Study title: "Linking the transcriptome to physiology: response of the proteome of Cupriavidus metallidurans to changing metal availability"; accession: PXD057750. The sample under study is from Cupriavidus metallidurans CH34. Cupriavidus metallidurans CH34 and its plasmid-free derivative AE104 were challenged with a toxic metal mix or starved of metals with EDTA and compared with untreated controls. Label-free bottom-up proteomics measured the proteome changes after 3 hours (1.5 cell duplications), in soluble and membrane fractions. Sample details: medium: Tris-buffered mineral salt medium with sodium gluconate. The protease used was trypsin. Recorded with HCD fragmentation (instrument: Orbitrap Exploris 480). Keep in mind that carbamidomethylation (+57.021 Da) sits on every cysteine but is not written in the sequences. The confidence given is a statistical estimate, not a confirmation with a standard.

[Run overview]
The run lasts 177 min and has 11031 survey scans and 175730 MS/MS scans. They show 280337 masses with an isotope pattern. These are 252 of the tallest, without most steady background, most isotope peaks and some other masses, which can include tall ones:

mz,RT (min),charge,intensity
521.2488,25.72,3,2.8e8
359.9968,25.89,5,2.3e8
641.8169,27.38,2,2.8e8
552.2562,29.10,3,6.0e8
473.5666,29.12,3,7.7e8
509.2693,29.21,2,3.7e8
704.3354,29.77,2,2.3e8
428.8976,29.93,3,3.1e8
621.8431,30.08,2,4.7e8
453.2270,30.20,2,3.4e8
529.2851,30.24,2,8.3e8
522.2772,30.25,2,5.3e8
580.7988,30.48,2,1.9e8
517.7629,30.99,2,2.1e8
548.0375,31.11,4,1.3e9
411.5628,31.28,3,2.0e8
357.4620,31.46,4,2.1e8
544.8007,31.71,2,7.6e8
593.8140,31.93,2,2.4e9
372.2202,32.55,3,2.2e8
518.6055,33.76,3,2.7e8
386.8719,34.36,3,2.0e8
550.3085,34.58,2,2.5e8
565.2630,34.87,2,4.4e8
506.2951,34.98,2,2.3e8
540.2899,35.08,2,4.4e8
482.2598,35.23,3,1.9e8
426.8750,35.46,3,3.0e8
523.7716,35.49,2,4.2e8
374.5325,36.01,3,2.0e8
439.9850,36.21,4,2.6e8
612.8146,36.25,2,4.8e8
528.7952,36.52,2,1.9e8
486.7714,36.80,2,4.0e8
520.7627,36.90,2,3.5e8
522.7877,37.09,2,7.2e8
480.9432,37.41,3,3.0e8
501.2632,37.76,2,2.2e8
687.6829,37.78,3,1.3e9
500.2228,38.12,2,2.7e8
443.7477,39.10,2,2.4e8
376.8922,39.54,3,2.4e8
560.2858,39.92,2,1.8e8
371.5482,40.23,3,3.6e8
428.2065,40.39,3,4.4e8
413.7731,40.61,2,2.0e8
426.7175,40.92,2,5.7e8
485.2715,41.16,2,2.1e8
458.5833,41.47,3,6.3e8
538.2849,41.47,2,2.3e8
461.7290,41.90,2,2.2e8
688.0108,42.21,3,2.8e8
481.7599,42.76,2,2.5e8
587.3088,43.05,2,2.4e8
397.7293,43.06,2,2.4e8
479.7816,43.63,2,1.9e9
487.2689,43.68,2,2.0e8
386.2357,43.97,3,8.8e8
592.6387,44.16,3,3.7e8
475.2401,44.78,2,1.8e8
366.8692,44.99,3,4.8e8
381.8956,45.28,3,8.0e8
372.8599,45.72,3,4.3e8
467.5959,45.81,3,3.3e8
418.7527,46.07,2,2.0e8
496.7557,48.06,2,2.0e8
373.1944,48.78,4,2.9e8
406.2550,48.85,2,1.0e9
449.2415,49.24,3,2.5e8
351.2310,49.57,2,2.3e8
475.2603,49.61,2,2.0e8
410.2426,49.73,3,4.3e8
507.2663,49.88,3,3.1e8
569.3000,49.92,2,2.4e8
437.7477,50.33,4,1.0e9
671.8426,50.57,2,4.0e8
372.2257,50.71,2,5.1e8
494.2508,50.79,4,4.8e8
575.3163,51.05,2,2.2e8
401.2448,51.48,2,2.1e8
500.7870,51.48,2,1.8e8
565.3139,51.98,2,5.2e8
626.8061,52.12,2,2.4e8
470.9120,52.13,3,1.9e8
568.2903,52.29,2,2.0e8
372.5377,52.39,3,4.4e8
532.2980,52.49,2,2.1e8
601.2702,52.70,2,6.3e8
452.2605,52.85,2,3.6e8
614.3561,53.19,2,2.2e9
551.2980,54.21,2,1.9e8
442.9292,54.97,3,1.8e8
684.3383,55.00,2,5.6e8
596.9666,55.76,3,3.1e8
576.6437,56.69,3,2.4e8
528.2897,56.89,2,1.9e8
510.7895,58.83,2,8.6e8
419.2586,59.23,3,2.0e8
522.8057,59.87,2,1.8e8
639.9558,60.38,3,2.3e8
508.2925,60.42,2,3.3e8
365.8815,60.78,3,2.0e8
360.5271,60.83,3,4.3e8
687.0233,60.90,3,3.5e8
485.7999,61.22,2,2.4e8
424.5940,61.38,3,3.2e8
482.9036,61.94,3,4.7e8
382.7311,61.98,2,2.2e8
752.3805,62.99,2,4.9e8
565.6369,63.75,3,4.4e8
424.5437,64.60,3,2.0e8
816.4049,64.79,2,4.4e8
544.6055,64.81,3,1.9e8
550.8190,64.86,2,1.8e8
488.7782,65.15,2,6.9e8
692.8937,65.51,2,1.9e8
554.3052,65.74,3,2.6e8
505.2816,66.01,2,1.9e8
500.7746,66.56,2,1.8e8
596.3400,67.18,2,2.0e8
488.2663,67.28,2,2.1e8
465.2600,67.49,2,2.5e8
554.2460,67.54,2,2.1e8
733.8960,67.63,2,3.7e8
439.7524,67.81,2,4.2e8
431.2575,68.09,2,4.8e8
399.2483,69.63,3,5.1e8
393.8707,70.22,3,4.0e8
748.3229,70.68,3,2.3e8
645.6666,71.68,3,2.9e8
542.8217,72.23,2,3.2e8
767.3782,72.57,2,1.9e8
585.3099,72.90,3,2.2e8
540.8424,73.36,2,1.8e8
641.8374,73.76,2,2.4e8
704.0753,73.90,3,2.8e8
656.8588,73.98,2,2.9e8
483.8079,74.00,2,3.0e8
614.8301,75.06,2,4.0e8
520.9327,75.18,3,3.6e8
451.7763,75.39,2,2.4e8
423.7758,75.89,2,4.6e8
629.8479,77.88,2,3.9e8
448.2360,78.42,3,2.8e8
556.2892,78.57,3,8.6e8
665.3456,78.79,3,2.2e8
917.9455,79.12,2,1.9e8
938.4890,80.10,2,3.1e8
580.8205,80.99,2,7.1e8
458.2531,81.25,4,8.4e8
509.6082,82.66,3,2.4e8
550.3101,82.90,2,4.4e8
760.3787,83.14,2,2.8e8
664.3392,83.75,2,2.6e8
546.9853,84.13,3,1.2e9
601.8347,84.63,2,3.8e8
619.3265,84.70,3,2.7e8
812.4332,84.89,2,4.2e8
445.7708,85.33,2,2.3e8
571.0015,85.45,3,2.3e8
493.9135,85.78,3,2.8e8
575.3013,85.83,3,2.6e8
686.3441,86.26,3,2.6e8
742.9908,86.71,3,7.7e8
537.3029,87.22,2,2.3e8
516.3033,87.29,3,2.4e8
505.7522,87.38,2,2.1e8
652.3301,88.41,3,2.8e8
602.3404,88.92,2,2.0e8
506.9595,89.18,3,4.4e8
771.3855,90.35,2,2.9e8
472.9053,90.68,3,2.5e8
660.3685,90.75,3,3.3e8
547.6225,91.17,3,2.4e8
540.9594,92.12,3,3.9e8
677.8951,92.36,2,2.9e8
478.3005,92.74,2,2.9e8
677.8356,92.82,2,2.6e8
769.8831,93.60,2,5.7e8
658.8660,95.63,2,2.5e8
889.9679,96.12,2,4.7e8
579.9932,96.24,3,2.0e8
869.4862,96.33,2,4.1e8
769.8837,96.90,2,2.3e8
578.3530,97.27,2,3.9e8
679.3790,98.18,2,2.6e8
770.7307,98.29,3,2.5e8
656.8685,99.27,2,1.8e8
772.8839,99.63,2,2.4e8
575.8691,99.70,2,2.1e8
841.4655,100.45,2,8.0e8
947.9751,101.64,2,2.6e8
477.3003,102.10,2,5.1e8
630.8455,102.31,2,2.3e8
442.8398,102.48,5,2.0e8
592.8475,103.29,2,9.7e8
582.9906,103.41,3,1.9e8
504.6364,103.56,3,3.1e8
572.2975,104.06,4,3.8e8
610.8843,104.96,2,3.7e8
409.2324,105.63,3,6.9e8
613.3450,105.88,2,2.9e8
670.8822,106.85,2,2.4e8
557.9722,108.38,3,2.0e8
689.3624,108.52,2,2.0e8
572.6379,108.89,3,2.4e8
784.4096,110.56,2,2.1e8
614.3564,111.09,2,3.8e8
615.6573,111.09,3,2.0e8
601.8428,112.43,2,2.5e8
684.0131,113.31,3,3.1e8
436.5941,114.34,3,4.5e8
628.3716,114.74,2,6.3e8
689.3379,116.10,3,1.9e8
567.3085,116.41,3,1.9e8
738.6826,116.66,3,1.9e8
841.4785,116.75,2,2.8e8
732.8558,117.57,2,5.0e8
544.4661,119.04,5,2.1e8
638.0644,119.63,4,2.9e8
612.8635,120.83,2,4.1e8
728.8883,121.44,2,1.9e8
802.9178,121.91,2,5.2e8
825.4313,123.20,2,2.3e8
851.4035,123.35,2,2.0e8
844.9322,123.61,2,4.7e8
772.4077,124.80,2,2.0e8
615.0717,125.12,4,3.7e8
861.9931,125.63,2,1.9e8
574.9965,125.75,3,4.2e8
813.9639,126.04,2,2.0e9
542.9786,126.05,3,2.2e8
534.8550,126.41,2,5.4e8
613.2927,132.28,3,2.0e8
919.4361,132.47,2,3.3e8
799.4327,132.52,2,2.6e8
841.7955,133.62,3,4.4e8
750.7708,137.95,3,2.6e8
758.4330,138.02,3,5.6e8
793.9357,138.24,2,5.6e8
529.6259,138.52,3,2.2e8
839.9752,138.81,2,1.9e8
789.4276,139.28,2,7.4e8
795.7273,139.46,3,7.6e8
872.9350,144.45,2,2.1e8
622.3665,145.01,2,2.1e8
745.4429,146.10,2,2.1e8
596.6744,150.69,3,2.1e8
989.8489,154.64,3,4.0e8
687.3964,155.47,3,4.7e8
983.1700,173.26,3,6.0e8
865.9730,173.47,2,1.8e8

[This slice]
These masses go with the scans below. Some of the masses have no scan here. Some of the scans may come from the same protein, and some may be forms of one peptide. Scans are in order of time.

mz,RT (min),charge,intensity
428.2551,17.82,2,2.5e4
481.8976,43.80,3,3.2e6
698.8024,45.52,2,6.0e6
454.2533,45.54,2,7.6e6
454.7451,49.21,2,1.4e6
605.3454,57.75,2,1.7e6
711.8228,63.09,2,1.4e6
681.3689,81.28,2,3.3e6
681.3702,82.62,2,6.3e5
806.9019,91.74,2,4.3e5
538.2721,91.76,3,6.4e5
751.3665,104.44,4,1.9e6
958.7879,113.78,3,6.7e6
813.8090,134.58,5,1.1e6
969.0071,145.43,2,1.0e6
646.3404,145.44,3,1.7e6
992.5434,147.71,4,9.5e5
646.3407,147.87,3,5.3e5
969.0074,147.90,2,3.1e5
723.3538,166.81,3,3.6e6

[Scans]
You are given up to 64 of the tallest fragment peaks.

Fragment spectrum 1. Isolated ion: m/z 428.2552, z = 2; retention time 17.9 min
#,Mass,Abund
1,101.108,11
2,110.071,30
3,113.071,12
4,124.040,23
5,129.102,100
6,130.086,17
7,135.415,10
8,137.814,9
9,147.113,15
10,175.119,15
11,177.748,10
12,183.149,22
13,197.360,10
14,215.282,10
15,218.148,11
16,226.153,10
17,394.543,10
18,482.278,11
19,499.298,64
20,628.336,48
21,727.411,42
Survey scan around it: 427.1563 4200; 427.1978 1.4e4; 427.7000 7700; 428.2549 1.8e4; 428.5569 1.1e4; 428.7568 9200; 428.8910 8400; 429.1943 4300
Labelled peaks: 175.119 y1+, 499.298 y4+, 628.336 y5+, 727.411 y6+, 482.278 y4-NH3+, 101.108 a1+
Likeliest peptide: KVEPLNR
Chance of being right: 0.95

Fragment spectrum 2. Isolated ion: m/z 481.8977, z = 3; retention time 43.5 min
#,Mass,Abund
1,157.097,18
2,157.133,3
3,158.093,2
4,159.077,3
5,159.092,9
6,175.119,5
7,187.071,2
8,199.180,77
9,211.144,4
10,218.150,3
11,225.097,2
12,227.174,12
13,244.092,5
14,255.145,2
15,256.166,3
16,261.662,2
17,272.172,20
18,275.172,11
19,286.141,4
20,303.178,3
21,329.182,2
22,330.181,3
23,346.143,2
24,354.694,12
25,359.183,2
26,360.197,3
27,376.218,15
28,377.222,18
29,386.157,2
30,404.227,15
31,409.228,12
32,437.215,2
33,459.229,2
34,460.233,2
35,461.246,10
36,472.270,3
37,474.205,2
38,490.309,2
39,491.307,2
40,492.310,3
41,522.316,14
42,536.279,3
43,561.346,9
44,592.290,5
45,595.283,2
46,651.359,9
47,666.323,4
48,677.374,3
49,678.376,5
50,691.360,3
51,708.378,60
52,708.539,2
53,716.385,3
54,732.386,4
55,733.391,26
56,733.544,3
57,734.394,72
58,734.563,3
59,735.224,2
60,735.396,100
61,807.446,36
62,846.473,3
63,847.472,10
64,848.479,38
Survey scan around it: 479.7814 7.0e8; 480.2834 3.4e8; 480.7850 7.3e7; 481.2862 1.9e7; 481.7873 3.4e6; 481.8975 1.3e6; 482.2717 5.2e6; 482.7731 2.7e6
Labelled peaks: 175.119 y1+, 303.178 y2+, 360.197 y3+, 461.246 y4+, 592.290 y5+, 595.283 b6+, 666.323 b7+, 158.093 y1-NH3+, 474.205 y8-NH3++, 157.133 a2+, 159.092 imm W
Likeliest peptide: ALSHADAWMTGQR
Chance of being right: 0.90

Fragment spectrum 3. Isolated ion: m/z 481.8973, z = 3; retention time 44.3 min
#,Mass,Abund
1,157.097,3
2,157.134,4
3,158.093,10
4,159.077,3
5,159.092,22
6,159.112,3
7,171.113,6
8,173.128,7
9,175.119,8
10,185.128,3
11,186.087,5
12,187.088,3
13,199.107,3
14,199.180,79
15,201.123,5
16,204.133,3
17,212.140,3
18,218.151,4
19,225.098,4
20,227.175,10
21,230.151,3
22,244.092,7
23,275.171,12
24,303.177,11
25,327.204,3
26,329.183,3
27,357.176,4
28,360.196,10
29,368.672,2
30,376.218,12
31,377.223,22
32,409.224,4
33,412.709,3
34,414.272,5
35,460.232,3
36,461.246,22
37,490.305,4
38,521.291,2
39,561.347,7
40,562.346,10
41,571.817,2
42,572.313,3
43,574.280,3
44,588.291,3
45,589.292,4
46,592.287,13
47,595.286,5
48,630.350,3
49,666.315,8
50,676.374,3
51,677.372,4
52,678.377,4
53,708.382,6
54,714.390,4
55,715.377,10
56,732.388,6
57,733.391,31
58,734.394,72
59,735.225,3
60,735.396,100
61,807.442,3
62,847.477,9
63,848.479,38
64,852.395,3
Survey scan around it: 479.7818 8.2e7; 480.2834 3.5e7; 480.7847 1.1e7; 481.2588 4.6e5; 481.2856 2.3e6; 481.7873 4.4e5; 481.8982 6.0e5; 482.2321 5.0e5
The same precursor as scan 2. Shared peaks include scan 2's b6+, b7+, y1+, y2+, y3+, y4+ and y5+.
Labelled peaks: 175.119 y1+, 303.177 y2+, 360.196 y3+, 461.246 y4+, 592.287 y5+, 185.128 b2+, 409.224 b4+, 595.286 b6+, 666.315 b7+, 852.395 b8+, 158.093 y1-NH3+, 574.280 y5-H2O+, 157.134 a2+, 159.092 imm W
Likeliest peptide: ALSHADAWMTGQR
Chance of being right: 0.99

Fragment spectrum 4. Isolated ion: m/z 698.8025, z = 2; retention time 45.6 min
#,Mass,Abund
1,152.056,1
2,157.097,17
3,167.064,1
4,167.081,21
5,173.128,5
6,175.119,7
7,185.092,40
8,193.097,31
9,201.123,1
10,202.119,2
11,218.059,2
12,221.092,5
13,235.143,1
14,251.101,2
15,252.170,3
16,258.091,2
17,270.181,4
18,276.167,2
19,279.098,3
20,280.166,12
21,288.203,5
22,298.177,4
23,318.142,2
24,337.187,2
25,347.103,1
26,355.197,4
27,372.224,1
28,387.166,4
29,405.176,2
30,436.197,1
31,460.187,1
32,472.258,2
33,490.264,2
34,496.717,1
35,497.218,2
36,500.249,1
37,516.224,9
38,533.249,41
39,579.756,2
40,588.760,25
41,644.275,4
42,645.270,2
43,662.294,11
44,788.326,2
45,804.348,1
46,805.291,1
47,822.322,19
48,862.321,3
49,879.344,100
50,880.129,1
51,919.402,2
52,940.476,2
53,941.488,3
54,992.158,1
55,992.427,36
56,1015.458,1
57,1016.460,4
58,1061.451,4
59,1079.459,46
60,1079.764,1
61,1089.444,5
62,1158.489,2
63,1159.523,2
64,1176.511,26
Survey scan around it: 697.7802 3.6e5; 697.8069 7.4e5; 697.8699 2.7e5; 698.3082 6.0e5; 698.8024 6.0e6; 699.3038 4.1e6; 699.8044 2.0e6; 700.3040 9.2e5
Labelled peaks: 175.119 y1+, 276.167 y2+, 436.197 y3+, 533.249 y4+, 662.294 y5+, 822.322 y6+, 879.344 y7+, 992.427 y8+, 496.717 y8++, 1079.459 y9+, 1176.511 y10+, 588.760 y10++, 221.092 b2+, 318.142 b3+, 405.176 b4+, 516.224 y4-NH3+, 644.275 y5-H2O+, 645.270 y5-NH3+, 805.291 y6-NH3+, 862.321 y7-NH3+, 1061.451 y9-H2O+, 579.756 y10-H2O++, 387.166 b4-H2O+, 500.249 b5-H2O+, 193.097 a2+, 157.097 int. PS-CO, 167.081 int. PS-H2O, 173.128 int. SI-CO, 185.092 int. PS, 201.123 int. SI, 218.059 int. GC, 258.091 int. PC, 280.166 int. PSI-H2O, 298.177 int. PSI, 347.103 int. GCE, 355.197 int. PSIG, 460.187 int. IGCE, 497.218 y8++ isotope
Likeliest peptide: GYPSIGCEPCTR
Chance of being right: 0.99

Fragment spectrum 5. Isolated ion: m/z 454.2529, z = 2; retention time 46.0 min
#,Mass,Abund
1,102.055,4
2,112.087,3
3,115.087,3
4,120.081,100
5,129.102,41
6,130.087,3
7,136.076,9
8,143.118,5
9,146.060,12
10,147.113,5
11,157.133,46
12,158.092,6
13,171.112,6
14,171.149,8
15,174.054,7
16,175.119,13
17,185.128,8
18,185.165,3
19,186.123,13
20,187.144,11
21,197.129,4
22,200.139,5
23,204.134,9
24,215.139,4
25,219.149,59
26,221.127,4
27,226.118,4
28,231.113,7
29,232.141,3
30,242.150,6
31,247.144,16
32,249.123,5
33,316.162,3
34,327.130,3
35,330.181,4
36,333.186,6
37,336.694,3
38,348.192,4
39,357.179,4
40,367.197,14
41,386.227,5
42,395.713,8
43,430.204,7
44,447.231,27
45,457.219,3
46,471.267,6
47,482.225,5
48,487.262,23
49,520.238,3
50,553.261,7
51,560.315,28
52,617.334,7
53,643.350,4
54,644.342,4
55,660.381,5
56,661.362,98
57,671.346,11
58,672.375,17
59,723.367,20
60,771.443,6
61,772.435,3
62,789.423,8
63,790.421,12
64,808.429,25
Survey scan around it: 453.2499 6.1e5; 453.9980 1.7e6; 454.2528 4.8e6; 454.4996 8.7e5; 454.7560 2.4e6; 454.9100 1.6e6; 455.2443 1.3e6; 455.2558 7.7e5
Labelled peaks: 175.119 y1+, 232.141 y2+, 333.186 y3+, 447.231 y4+, 560.315 y5+, 661.362 y6+, 808.429 y7+, 247.144 b2+, 348.192 b3+, 158.092 y1-NH3+, 316.162 y3-NH3+, 430.204 y4-NH3+, 643.350 y6-H2O+, 790.421 y7-H2O+, 395.713 y7-H2O++, 330.181 b3-H2O+, 219.149 a2+, 187.144 int. TL-CO, 197.129 int. TL-H2O, 215.139 int. TL, 221.127 int. FT-CO, 231.113 int. FT-H2O, 249.123 int. FT, 112.087 imm R-NH3, 120.081 imm F
Likeliest peptide: VFTLNTGR
Chance of being right: 0.99

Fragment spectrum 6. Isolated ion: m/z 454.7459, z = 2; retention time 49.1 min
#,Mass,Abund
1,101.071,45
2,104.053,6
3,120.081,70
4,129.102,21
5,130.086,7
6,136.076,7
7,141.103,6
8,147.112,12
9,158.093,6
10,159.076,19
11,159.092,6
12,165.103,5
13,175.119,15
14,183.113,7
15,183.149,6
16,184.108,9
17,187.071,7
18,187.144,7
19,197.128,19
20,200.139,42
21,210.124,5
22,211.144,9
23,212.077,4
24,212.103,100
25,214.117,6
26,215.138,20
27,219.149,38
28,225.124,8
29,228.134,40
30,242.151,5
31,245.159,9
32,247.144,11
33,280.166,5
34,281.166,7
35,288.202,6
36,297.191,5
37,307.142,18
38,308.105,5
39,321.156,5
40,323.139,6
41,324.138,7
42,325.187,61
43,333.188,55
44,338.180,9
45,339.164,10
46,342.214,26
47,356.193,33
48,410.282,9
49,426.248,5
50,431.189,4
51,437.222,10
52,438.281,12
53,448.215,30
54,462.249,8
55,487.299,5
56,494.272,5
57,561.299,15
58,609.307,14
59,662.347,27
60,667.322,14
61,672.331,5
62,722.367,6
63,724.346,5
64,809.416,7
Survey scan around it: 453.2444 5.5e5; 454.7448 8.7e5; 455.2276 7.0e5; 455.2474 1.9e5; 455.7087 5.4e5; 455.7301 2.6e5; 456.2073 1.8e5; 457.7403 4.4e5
Against scan 5, the neutral mass is about 0.99 Da heavier. The peaks in common include scan 5's b2+, y1+ and y3+. Moved by the same mass: scan 5's y4+ to 448.215, y5+ to 561.299, y6+ to 662.347, y7+ to 809.416.
Labelled peaks: 175.119 y1+, 333.188 y3+, 448.215 y4+, 561.299 y5+, 662.347 y6+, 809.416 y7+, 247.144 b2+, 158.093 y1-NH3+, 431.189 y4-NH3+, 219.149 a2+, 120.081 imm F
Likeliest peptide: VFTLN[Deamidated]TGR
Chance of being right: 0.99

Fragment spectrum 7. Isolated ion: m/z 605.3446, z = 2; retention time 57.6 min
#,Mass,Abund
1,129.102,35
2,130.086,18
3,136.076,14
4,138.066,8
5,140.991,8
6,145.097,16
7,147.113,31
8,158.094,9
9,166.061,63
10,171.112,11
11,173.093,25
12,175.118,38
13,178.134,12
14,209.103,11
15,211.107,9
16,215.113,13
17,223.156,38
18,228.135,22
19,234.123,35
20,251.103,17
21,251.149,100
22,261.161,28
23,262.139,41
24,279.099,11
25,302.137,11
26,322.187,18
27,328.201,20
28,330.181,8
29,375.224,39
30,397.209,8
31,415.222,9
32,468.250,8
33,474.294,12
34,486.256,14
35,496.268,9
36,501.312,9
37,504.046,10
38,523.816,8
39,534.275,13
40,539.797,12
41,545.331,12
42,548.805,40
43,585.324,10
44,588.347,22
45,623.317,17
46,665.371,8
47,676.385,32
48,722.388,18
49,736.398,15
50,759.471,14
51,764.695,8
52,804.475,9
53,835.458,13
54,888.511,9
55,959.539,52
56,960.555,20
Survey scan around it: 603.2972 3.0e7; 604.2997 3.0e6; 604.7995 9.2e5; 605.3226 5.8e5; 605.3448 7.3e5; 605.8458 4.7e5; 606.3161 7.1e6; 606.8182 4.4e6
Labelled peaks: 147.113 y1+, 262.139 y2+, 375.224 y3+, 474.294 y4+, 545.331 y5+, 759.471 y7+, 888.511 y8+, 959.539 y9+, 548.805 y10++, 251.149 b2+, 322.187 b3+, 665.371 b6+, 736.398 b7+, 835.458 b8+, 129.102 y1-H2O+, 130.086 y1-NH3+, 539.797 y10-H2O++, 534.275 b5-H2O+, 223.156 a2+, 171.112 int. AV, 209.103 int. HA, 302.137 int. AET, 415.222 int. AETL
Likeliest peptide: LHAETLAVLDK
Chance of being right: 0.99

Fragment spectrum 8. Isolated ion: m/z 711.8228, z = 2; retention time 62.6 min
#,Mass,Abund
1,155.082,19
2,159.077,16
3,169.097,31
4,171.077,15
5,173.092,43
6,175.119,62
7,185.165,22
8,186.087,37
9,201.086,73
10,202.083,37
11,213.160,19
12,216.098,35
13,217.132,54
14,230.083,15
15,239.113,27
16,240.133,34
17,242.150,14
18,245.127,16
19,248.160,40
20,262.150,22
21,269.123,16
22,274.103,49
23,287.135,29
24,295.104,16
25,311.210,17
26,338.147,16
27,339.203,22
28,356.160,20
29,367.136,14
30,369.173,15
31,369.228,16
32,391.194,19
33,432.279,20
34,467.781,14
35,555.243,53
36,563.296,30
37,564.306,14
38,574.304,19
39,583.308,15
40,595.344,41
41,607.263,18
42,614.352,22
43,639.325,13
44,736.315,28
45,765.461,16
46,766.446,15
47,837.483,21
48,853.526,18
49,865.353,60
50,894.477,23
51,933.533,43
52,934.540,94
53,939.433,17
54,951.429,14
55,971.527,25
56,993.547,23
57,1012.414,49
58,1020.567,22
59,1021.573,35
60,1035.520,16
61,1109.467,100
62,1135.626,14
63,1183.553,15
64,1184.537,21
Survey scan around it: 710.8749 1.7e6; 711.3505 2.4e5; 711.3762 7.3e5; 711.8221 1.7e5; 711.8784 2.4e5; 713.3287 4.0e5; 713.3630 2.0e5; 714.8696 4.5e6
Labelled peaks: 175.119 y1+, 262.150 y2+, 391.194 y3+, 607.263 y5+, 736.315 y6+, 865.353 y7+, 1012.414 y8+, 1109.467 y9+, 555.243 y9++, 201.086 b2+, 245.127 y2-NH3+, 173.092 a2+
Likeliest peptide: AELPFEETDESR
Chance of being right: 0.99
Another precursor seems to contribute: GGATNSPAAVYALTK (2+), giving 186.087 b3+, 248.160 y2+, 287.135 b4+, 432.279 y4+, 595.344 y5+, 933.533 y9+, 1020.567 y10+

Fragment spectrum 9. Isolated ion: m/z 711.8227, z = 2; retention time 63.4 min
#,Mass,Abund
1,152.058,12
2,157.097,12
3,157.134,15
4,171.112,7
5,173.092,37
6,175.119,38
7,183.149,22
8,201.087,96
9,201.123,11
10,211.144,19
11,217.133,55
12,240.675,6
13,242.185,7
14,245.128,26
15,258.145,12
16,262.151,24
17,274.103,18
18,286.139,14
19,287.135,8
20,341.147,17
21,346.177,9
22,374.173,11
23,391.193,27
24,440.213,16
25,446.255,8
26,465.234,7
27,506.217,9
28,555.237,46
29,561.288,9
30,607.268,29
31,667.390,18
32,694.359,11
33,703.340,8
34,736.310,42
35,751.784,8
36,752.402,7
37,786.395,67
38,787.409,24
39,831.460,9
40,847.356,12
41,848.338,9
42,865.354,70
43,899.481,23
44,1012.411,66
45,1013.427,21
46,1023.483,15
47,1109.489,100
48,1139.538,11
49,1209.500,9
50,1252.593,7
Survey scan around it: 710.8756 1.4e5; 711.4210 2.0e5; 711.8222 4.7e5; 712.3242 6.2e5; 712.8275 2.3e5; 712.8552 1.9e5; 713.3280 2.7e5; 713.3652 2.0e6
Same precursor as scan 8. Recurring here: scan 8's b2+, y1+, y2+, y3+, y5+, y6+, y7+ and y9++.
Labelled peaks: 175.119 y1+, 262.151 y2+, 391.193 y3+, 506.217 y4+, 607.268 y5+, 736.310 y6+, 865.354 y7+, 555.237 y9++, 201.087 b2+, 173.092 a2+, 183.149 int. LP-CO, 211.144 int. LP, 217.133 int. PF-CO, 245.128 int. PF, 374.173 int. PFE
Likeliest peptide: AELPFEETDESR
Chance of being right: 0.99

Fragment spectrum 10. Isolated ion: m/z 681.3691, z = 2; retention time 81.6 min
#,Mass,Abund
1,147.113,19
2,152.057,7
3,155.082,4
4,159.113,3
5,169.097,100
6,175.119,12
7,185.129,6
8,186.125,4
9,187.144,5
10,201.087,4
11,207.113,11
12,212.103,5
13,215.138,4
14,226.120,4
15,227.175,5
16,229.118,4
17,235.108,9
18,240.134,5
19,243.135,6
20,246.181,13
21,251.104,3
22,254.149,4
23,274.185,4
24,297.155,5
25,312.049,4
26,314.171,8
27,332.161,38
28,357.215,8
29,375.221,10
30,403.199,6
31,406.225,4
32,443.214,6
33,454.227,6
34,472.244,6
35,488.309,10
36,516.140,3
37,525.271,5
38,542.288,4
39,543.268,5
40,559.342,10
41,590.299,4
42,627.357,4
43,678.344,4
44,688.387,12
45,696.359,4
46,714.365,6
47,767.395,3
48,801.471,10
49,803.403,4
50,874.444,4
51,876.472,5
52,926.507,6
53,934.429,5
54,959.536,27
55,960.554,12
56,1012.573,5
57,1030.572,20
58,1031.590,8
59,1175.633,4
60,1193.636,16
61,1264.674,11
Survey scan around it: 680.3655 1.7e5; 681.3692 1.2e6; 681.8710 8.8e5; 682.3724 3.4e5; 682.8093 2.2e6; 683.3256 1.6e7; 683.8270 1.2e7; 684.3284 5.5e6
Labelled peaks: 147.113 y1+, 246.181 y2+, 375.221 y3+, 488.309 y4+, 559.342 y5+, 688.387 y6+, 801.471 y7+, 959.536 y9+, 1030.572 y10+, 1193.636 y11+, 1264.674 y12+, 169.097 b2+, 332.161 b3+, 403.199 b4+, 803.403 b8+, 874.444 b9+, 357.215 y3-H2O+, 1012.573 y10-H2O+, 1175.633 y11-H2O+, 185.129 int. AL, 187.144 int. TI-CO, 201.087 int. EA, 207.113 int. AY-CO, 215.138 int. TI, 229.118 int. EV, 235.108 int. AY, 243.135 int. IE, 314.171 int. IEA, 443.214 int. EALE
Likeliest peptide: PAYAGTIEALEVK
Chance of being right: 0.99

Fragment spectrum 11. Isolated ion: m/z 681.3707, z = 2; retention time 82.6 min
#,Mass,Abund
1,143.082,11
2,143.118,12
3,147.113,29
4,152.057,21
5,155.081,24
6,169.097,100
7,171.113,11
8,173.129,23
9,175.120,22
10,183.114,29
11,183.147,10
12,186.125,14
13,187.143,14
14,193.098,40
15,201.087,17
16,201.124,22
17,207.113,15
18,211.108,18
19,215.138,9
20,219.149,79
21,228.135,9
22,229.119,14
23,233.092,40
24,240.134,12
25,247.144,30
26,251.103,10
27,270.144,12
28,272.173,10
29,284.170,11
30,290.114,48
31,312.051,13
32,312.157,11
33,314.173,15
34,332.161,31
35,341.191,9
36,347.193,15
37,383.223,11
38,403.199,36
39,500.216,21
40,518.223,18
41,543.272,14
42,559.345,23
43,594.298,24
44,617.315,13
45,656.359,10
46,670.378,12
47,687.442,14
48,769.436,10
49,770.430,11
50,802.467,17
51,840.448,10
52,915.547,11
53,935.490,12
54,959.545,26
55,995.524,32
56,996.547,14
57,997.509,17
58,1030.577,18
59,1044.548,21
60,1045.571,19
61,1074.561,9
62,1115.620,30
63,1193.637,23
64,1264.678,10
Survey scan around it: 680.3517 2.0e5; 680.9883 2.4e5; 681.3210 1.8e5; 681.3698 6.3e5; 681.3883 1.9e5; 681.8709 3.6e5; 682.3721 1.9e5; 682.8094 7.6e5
The same precursor as scan 10. Recurring here: scan 10's b3+, b4+, y1+, y5+, y9+, y10+, y11+ and y12+.
Labelled peaks: 147.113 y1+, 559.345 y5+, 959.545 y9+, 1030.577 y10+, 1193.637 y11+, 1264.678 y12+, 169.097 b2+, 332.161 b3+, 403.199 b4+, 670.378 y6-H2O+, 314.173 int. IEA
Likeliest peptide: PAYAGTIEALEVK
Chance of being right: 0.99

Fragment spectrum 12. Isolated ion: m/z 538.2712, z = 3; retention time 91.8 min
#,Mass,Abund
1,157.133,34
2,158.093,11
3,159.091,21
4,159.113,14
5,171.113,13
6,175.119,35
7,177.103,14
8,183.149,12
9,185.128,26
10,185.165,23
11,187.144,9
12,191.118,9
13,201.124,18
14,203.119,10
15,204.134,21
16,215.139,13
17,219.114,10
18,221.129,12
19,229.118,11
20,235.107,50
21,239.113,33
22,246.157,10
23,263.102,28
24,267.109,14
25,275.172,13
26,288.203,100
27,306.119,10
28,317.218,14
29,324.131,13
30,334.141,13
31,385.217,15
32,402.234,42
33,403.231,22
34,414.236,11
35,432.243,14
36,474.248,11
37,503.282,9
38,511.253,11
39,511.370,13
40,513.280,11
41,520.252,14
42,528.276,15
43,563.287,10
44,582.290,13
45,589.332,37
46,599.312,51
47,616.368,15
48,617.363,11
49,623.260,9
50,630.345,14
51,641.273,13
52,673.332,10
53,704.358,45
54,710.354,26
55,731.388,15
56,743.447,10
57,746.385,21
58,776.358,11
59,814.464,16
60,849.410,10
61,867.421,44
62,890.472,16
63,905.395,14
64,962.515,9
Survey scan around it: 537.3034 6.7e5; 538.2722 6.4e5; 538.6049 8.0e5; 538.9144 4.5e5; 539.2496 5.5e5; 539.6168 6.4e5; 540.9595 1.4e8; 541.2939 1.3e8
Labelled peaks: 175.119 y1+, 288.203 y2+, 403.231 y3+, 589.332 y5+, 704.358 y6+, 867.421 y7+, 414.236 b4+, 528.276 b5+, 599.312 b6+, 746.385 b7+, 158.093 y1-NH3+, 385.217 y3-H2O+, 849.410 y7-H2O+, 511.253 b5-NH3+, 582.290 b6-NH3+
Likeliest peptide: KN[Deamidated]GLNAFYDSVDLR
Chance of being right: 0.95

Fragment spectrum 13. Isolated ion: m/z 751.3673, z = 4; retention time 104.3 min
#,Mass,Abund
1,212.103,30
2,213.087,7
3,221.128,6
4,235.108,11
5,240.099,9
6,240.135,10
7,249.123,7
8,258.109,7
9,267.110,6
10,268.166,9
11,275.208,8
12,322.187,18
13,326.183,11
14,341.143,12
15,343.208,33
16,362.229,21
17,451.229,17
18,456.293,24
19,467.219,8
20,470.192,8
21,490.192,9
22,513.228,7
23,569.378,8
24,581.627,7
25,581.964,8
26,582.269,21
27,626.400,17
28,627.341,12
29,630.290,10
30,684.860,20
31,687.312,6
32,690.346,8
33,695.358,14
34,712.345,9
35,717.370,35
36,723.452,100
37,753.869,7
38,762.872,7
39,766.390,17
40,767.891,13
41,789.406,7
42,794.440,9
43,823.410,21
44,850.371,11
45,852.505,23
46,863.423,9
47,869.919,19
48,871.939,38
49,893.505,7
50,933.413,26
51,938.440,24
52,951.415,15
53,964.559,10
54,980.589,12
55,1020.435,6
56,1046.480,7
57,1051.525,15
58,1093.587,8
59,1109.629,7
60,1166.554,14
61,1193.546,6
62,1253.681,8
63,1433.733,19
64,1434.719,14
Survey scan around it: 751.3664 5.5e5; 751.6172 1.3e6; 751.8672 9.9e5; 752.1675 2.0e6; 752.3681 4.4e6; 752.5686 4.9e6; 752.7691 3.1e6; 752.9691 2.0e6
Labelled peaks: 275.208 y2+, 794.440 y6+, 893.505 y7+, 964.559 y8+, 322.187 y8+++, 1093.587 y9+, 1433.733 y12+, 717.370 y12++, 767.891 y13++, 467.219 b4+, 630.290 b5+, 687.312 b6+, 850.371 b7+, 951.415 b8+, 1193.546 b10+, 933.413 b8-H2O+, 1046.480 b9-H2O+, 341.143 int. PDQ
Likeliest peptide: VETHYGYTIEQFTPDQEAVENYLKK
Chance of being right: 0.99
Another precursor seems to contribute: IAHEMLQDIDKETVDFEPNYDGSEKEPGILPAR (5+), giving 343.208 y3+, 451.229 b4+, 456.293 y4+, 569.378 y5+, 582.269 b5+, 626.400 y6+, 695.358 b6+, 723.452 y7+, 823.410 b7+, 938.440 b8+, 980.589 y9+, 1051.525 b9+, 1109.629 y10+, 1166.554 b10+, 1253.681 y12+

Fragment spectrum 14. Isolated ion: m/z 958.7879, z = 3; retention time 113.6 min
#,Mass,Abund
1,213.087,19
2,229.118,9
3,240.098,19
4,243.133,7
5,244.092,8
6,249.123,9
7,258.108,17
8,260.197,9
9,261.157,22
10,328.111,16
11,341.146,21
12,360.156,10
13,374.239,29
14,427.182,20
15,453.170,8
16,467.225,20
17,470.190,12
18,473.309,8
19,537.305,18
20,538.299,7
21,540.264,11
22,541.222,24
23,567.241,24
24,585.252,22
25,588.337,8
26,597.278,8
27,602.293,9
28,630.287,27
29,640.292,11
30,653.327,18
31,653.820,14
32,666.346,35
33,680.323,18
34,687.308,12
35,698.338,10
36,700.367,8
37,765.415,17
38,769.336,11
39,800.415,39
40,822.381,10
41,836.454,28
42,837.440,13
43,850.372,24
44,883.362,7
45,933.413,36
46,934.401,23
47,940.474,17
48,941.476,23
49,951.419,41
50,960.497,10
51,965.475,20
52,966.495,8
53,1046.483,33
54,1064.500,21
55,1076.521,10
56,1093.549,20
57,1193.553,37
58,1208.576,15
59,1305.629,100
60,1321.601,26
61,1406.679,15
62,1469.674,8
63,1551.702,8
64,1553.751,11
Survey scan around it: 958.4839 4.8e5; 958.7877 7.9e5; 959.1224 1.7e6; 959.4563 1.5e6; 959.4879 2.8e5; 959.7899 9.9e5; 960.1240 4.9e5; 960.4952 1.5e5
Compared with scan 13, this peptide measures about 128.10 Da lighter. The peaks in common include scan 13's b4+, b5+, b6+, b7+, b8+ and b10+. Moved by the same mass, divided by the ion's charge: that scan's y6+ to 666.346 (y5+ here), y7+ to 765.415 (y6+ here), y8+ to 836.454 (y7+ here), y12+ to 1305.629 (y11+ here), y12++ to 653.327 (y11++ here).
Labelled peaks: 260.197 y2+, 537.305 y4+, 666.346 y5+, 765.415 y6+, 836.454 y7+, 1093.549 y9+, 1208.576 y10+, 1305.629 y11+, 653.327 y11++, 1406.679 y12+, 1553.751 y13+, 229.118 b2+, 467.225 b4+, 630.287 b5+, 687.308 b6+, 850.372 b7+, 951.419 b8+, 1064.500 b9+, 1193.553 b10+, 597.278 b10++, 1321.601 b11+, 1076.521 y9-NH3+, 933.413 b8-H2O+, 1046.483 b9-H2O+, 1551.702 b13-H2O+, 602.293 a5+, 822.381 a7+, 213.087 int. PD, 240.098 int. EQ-H2O, 243.133 int. IE, 244.092 int. DQ, 249.123 int. FT, 258.108 int. EQ, 341.146 int. PDQ, 470.190 int. PDQE, 541.222 int. PDQEA, 640.292 int. PDQEAV
Likeliest peptide: VETHYGYTIEQFTPDQEAVENYLK
Chance of being right: 0.99

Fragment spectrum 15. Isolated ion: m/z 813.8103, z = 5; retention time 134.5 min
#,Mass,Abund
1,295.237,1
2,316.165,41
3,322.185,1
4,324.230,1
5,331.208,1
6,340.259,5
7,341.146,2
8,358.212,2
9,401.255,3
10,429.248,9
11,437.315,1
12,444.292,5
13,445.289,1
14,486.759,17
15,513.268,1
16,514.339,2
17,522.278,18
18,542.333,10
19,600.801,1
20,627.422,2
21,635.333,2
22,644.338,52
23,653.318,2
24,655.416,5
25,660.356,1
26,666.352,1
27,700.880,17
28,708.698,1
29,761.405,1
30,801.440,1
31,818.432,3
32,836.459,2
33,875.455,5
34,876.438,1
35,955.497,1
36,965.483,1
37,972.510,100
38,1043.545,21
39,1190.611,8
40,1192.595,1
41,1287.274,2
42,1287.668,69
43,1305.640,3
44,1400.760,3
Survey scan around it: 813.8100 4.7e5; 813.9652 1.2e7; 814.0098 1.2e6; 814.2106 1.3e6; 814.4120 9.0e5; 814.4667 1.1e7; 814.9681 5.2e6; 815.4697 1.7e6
Against scan 14, this peptide measures about 1190.67 Da heavier. The peaks in common include scan 14's y5+, y7+, y11+ and y11++. Moved by the same mass, divided by the ion's charge: scan 14's b10++ to 1192.595 (b21++ here).
Labelled peaks: 666.352 y5+, 836.459 y7+, 965.483 y8+, 1305.640 y11+, 653.318 y11++, 322.185 b3+, 1192.595 b21++, 818.432 y7-H2O+
Likeliest peptide: LHAETLAVLDKVETHYGYTIEQFTPDQEAVENYLK
Chance of being right: 0.60

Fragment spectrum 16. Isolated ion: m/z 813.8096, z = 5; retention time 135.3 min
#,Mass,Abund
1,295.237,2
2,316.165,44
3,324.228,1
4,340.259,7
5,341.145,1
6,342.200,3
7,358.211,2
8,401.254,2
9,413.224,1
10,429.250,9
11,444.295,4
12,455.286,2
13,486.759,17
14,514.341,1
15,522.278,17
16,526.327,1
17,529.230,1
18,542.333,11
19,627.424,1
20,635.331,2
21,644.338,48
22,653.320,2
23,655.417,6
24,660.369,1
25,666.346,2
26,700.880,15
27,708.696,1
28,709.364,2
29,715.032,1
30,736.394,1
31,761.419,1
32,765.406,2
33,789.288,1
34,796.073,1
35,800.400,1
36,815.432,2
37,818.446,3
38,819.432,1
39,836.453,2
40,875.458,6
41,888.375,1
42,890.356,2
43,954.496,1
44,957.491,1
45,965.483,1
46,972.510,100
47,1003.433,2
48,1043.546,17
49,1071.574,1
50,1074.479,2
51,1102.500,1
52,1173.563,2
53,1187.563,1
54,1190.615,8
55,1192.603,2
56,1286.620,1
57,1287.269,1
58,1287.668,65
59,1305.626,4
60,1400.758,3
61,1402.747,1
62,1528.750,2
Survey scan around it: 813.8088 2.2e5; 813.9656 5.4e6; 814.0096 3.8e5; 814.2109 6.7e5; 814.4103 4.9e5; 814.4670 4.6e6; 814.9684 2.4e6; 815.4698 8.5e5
Against scan 14, this peptide measures about 1190.67 Da heavier. Recurring here: that scan's y5+, y6+, y7+, y11+ and y11++. Moved by the same mass, divided by the ion's charge: scan 14's b10++ to 1192.603 (b21++ here).
Labelled peaks: 666.346 y5+, 765.406 y6+, 836.453 y7+, 965.483 y8+, 1305.626 y11+, 653.320 y11++, 736.394 b7+, 1192.603 b21++, 818.446 y7-H2O+, 819.432 y7-NH3+, 1402.747 b13-NH3+
Likeliest peptide: LHAETLAVLDKVETHYGYTIEQFTPDQEAVENYLK
Chance of being right: 0.60

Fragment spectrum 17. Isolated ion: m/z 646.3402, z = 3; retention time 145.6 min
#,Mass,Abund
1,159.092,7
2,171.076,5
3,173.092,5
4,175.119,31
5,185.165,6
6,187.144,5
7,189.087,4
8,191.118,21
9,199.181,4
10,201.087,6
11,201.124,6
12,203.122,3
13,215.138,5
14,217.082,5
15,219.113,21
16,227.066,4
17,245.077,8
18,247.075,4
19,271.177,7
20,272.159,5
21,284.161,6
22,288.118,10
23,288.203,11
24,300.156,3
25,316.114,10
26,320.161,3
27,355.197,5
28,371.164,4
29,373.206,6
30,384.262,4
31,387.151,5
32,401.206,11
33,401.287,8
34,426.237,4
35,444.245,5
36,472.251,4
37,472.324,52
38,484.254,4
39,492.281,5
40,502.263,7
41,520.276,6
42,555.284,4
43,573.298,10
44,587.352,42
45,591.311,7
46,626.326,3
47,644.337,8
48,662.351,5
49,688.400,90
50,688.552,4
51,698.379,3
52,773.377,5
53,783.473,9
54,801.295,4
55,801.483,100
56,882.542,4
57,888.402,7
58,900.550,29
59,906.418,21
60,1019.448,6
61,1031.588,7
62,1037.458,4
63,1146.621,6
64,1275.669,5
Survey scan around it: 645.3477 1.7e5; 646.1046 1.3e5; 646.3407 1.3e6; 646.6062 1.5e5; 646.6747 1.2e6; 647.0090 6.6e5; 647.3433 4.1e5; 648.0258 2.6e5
Labelled peaks: 175.119 y1+, 288.203 y2+, 401.287 y3+, 472.324 y4+, 587.352 y5+, 688.400 y6+, 801.483 y7+, 900.550 y8+, 1031.588 y9+, 1146.621 y10+, 1275.669 y11+, 219.113 b2+, 320.161 b3+, 520.276 b5+, 591.311 b6+, 662.351 b7+, 906.418 b9+, 1037.458 b10+, 271.177 y2-NH3+, 384.262 y3-NH3+, 783.473 y7-H2O+, 882.542 y8-H2O+, 502.263 b5-H2O+, 573.298 b6-H2O+, 644.337 b7-H2O+, 773.377 b8-H2O+, 888.402 b9-H2O+, 1019.448 b10-H2O+, 191.118 a2+, 492.281 a5+, 171.076 int. TS-H2O, 173.092 int. AT, 187.144 int. LT-CO, 189.087 int. TS, 201.087 int. AE, 201.124 int. SL, 215.138 int. LT, 217.082 int. TD, 227.066 int. ED-H2O, 245.077 int. ED, 247.075 int. DM, 272.159 int. SLA, 288.118 int. TDA, 300.156 int. DAI, 316.114 int. AED, 373.206 int. ATSL, 387.151 int. AAED, 401.206 int. LTDA
Likeliest peptide: FATSLAAEDMVLTDAILR
Chance of being right: 0.99

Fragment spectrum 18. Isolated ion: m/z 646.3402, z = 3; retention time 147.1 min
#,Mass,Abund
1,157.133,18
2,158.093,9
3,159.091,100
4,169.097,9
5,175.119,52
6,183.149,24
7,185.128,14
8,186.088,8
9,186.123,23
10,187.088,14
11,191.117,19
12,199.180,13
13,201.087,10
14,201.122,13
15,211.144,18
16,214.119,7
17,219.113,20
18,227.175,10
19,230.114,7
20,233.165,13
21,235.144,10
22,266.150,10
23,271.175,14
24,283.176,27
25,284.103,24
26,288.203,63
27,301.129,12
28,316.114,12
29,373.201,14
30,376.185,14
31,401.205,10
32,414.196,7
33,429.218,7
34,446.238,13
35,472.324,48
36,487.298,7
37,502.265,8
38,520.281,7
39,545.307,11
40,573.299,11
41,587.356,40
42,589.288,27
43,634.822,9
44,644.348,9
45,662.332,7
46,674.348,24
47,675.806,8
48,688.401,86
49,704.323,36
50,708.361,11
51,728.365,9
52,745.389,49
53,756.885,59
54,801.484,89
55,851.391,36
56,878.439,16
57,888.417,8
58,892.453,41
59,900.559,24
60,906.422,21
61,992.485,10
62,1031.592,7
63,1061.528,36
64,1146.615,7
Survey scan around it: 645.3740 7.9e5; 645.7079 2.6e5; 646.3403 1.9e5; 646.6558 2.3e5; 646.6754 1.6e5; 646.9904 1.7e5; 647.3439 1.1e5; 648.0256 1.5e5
The same precursor as scan 17, but 2 min later. The peaks in common include scan 17's y2+, y4+, y5+, y6+, y7+, y8+, y9+ and y10+.
Labelled peaks: 175.119 y1+, 288.203 y2+, 472.324 y4+, 587.356 y5+, 688.401 y6+, 801.484 y7+, 900.559 y8+, 1031.592 y9+, 1146.615 y10+, 219.113 b2+, 520.281 b5+, 906.422 b9+, 158.093 y1-NH3+, 271.175 y2-NH3+, 502.265 b5-H2O+, 573.299 b6-H2O+, 644.348 b7-H2O+, 888.417 b9-H2O+, 191.117 a2+, 316.114 int. AED, 401.205 int. LTDA
Likeliest peptide: FATSLAAEDMVLTDAILR
Chance of being right: 0.99

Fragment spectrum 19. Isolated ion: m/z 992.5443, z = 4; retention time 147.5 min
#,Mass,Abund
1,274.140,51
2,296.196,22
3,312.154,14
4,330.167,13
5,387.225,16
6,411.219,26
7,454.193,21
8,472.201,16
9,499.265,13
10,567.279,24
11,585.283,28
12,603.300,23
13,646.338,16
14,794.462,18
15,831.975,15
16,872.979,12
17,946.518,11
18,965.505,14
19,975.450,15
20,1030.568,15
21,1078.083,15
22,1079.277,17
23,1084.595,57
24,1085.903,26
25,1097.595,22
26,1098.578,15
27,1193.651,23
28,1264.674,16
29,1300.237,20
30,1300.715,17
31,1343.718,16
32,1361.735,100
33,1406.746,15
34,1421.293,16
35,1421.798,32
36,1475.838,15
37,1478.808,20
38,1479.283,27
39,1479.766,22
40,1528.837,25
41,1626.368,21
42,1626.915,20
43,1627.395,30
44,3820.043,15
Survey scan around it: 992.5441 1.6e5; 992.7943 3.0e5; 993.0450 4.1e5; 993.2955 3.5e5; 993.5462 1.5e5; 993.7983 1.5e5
Compared with scan 11, the neutral mass is about 2605.42 Da heavier. Recurring here: that scan's y10+, y11+ and y12+.
Labelled peaks: 1030.568 y10+, 1193.651 y11+, 1264.674 y12+, 1361.735 y13+, 1078.083 y20++, 1421.293 y27++, 1478.808 y28++, 1626.368 y31++, 1084.595 y31+++, 274.140 b3+, 387.225 b4+, 603.300 b6+, 1343.718 y13-H2O+, 585.283 b6-H2O+, 946.518 b19-H2O++, 296.196 int. PVV, 312.154 int. ISE-H2O, 330.167 int. ISE, 1421.798 y27++ isotope
Likeliest peptide: SSVISEIPVVDGSVSSLRPPALWTKPAYAGTIEALEVK
Chance of being right: 0.90

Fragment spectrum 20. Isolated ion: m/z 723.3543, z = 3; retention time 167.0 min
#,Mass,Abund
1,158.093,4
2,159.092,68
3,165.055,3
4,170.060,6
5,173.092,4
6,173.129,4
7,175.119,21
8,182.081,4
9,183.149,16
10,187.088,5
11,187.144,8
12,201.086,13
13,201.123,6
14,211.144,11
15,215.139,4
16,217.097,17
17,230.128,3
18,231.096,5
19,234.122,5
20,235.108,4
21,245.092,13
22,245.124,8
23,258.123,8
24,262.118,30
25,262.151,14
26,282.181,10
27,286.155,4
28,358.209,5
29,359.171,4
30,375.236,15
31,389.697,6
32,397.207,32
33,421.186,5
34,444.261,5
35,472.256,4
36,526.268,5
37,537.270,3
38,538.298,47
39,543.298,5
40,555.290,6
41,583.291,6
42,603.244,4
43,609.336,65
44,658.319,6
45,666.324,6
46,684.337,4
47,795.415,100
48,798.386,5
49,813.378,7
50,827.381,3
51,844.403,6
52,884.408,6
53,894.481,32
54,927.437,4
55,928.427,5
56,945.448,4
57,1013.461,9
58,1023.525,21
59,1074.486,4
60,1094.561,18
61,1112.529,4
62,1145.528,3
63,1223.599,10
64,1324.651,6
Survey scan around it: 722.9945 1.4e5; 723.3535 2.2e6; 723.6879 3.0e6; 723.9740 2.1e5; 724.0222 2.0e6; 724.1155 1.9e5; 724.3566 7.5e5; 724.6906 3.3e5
Labelled peaks: 175.119 y1+, 262.151 y2+, 375.236 y3+, 538.298 y4+, 609.336 y5+, 795.415 y6+, 894.481 y7+, 1023.525 y8+, 1094.561 y9+, 1223.599 y10+, 1324.651 y11+, 813.378 y13++, 262.118 b2+, 359.171 b3+, 472.256 b4+, 543.298 b5+, 658.319 b6+, 844.403 b7+, 945.448 b8+, 1074.486 b9+, 1145.528 b10+, 158.093 y1-NH3+, 245.124 y2-NH3+, 358.209 y3-NH3+, 389.697 y6-NH3++, 245.092 b2-NH3+, 526.268 b5-NH3+, 827.381 b7-NH3+, 927.437 b8-H2O+, 928.427 b8-NH3+, 234.122 a2+, 444.261 a4+, 173.092 int. EA-CO, 173.129 int. LS-CO, 183.149 int. PL-CO, 201.086 int. EA, 201.123 int. LS, 211.144 int. PL, 230.128 int. WA-CO, 231.096 int. TE, 235.108 int. AY, 258.123 int. WA, 282.181 int. PLA, 286.155 int. VW, 397.207 int. PLAD, 421.186 int. WAY, 583.291 int. PLADW, 684.337 int. PLADWT, 159.092 imm W
Likeliest peptide: FNPLADWTEAEVWAYLSR
Chance of being right: 0.99

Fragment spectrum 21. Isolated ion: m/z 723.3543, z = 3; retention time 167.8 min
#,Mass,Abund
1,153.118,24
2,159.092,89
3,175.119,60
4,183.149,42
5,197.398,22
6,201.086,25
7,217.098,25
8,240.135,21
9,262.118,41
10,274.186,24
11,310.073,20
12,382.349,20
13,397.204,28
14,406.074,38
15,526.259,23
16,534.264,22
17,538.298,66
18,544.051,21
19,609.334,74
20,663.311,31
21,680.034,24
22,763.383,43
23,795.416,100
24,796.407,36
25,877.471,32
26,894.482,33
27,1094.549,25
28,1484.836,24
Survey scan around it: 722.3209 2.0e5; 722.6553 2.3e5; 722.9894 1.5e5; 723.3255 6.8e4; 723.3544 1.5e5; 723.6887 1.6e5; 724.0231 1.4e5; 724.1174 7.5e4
Same precursor as scan 20. Recurring here: that scan's b2+, y1+, y4+, y5+, y6+ and y7+.
Labelled peaks: 175.119 y1+, 538.298 y4+, 609.334 y5+, 795.416 y6+, 894.482 y7+, 262.118 b2+, 201.086 int. EA, 159.092 imm W
Likeliest peptide: FNPLADWTEAEVWAYLSR
Chance of being right: 0.90

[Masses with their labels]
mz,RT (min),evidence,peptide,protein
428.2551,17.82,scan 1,KVEPLNR,cysH
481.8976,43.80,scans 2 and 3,ALSHADAWMTGQR,cysH
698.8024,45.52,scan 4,GYPSIGCEPCTR,cysH
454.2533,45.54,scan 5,VFTLNTGR,cysH
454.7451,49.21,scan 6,VFTLN[Deamidated]TGR,cysH
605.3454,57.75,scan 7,LHAETLAVLDK,cysH
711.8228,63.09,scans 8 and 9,AELPFEETDESR,cysH
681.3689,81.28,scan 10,PAYAGTIEALEVK,cysH
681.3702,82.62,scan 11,PAYAGTIEALEVK,cysH
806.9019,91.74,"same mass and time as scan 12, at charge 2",KN[Deamidated]GLNAFYDSVDLR,cysH
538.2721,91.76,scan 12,KN[Deamidated]GLNAFYDSVDLR,cysH
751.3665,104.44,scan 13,VETHYGYTIEQFTPDQEAVENYLKK,cysH
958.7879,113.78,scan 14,VETHYGYTIEQFTPDQEAVENYLK,cysH
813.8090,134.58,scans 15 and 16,LHAETLAVLDKVETHYGYTIEQFTPDQEAVENYLK (uncertain),"cysH, if the peptide is right"
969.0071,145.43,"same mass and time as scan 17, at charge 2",FATSLAAEDMVLTDAILR,cysH
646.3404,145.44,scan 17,FATSLAAEDMVLTDAILR,cysH
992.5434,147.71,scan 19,SSVISEIPVVDGSVSSLRPPALWTKPAYAGTIEALEVK,cysH
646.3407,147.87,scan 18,FATSLAAEDMVLTDAILR,cysH
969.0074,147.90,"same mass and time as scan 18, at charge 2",FATSLAAEDMVLTDAILR,cysH
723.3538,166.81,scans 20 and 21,FNPLADWTEAEVWAYLSR,cysH

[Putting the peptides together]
- Scans 1, 2, 3, 4, 5, 6, 7, 8, 9, 10, 11, 12, 13, 14, 17, 18, 19, 20 and 21: 13 peptides of Adenosine 5'-phosphosulfate reductase (cysH, Q1LJI9). These scans cover residues 2-39, 59-76, 87-143, 151-170, 178-189, 194-211 and 223-234 of its 266 residues. Scans 15 and 16 may belong here too.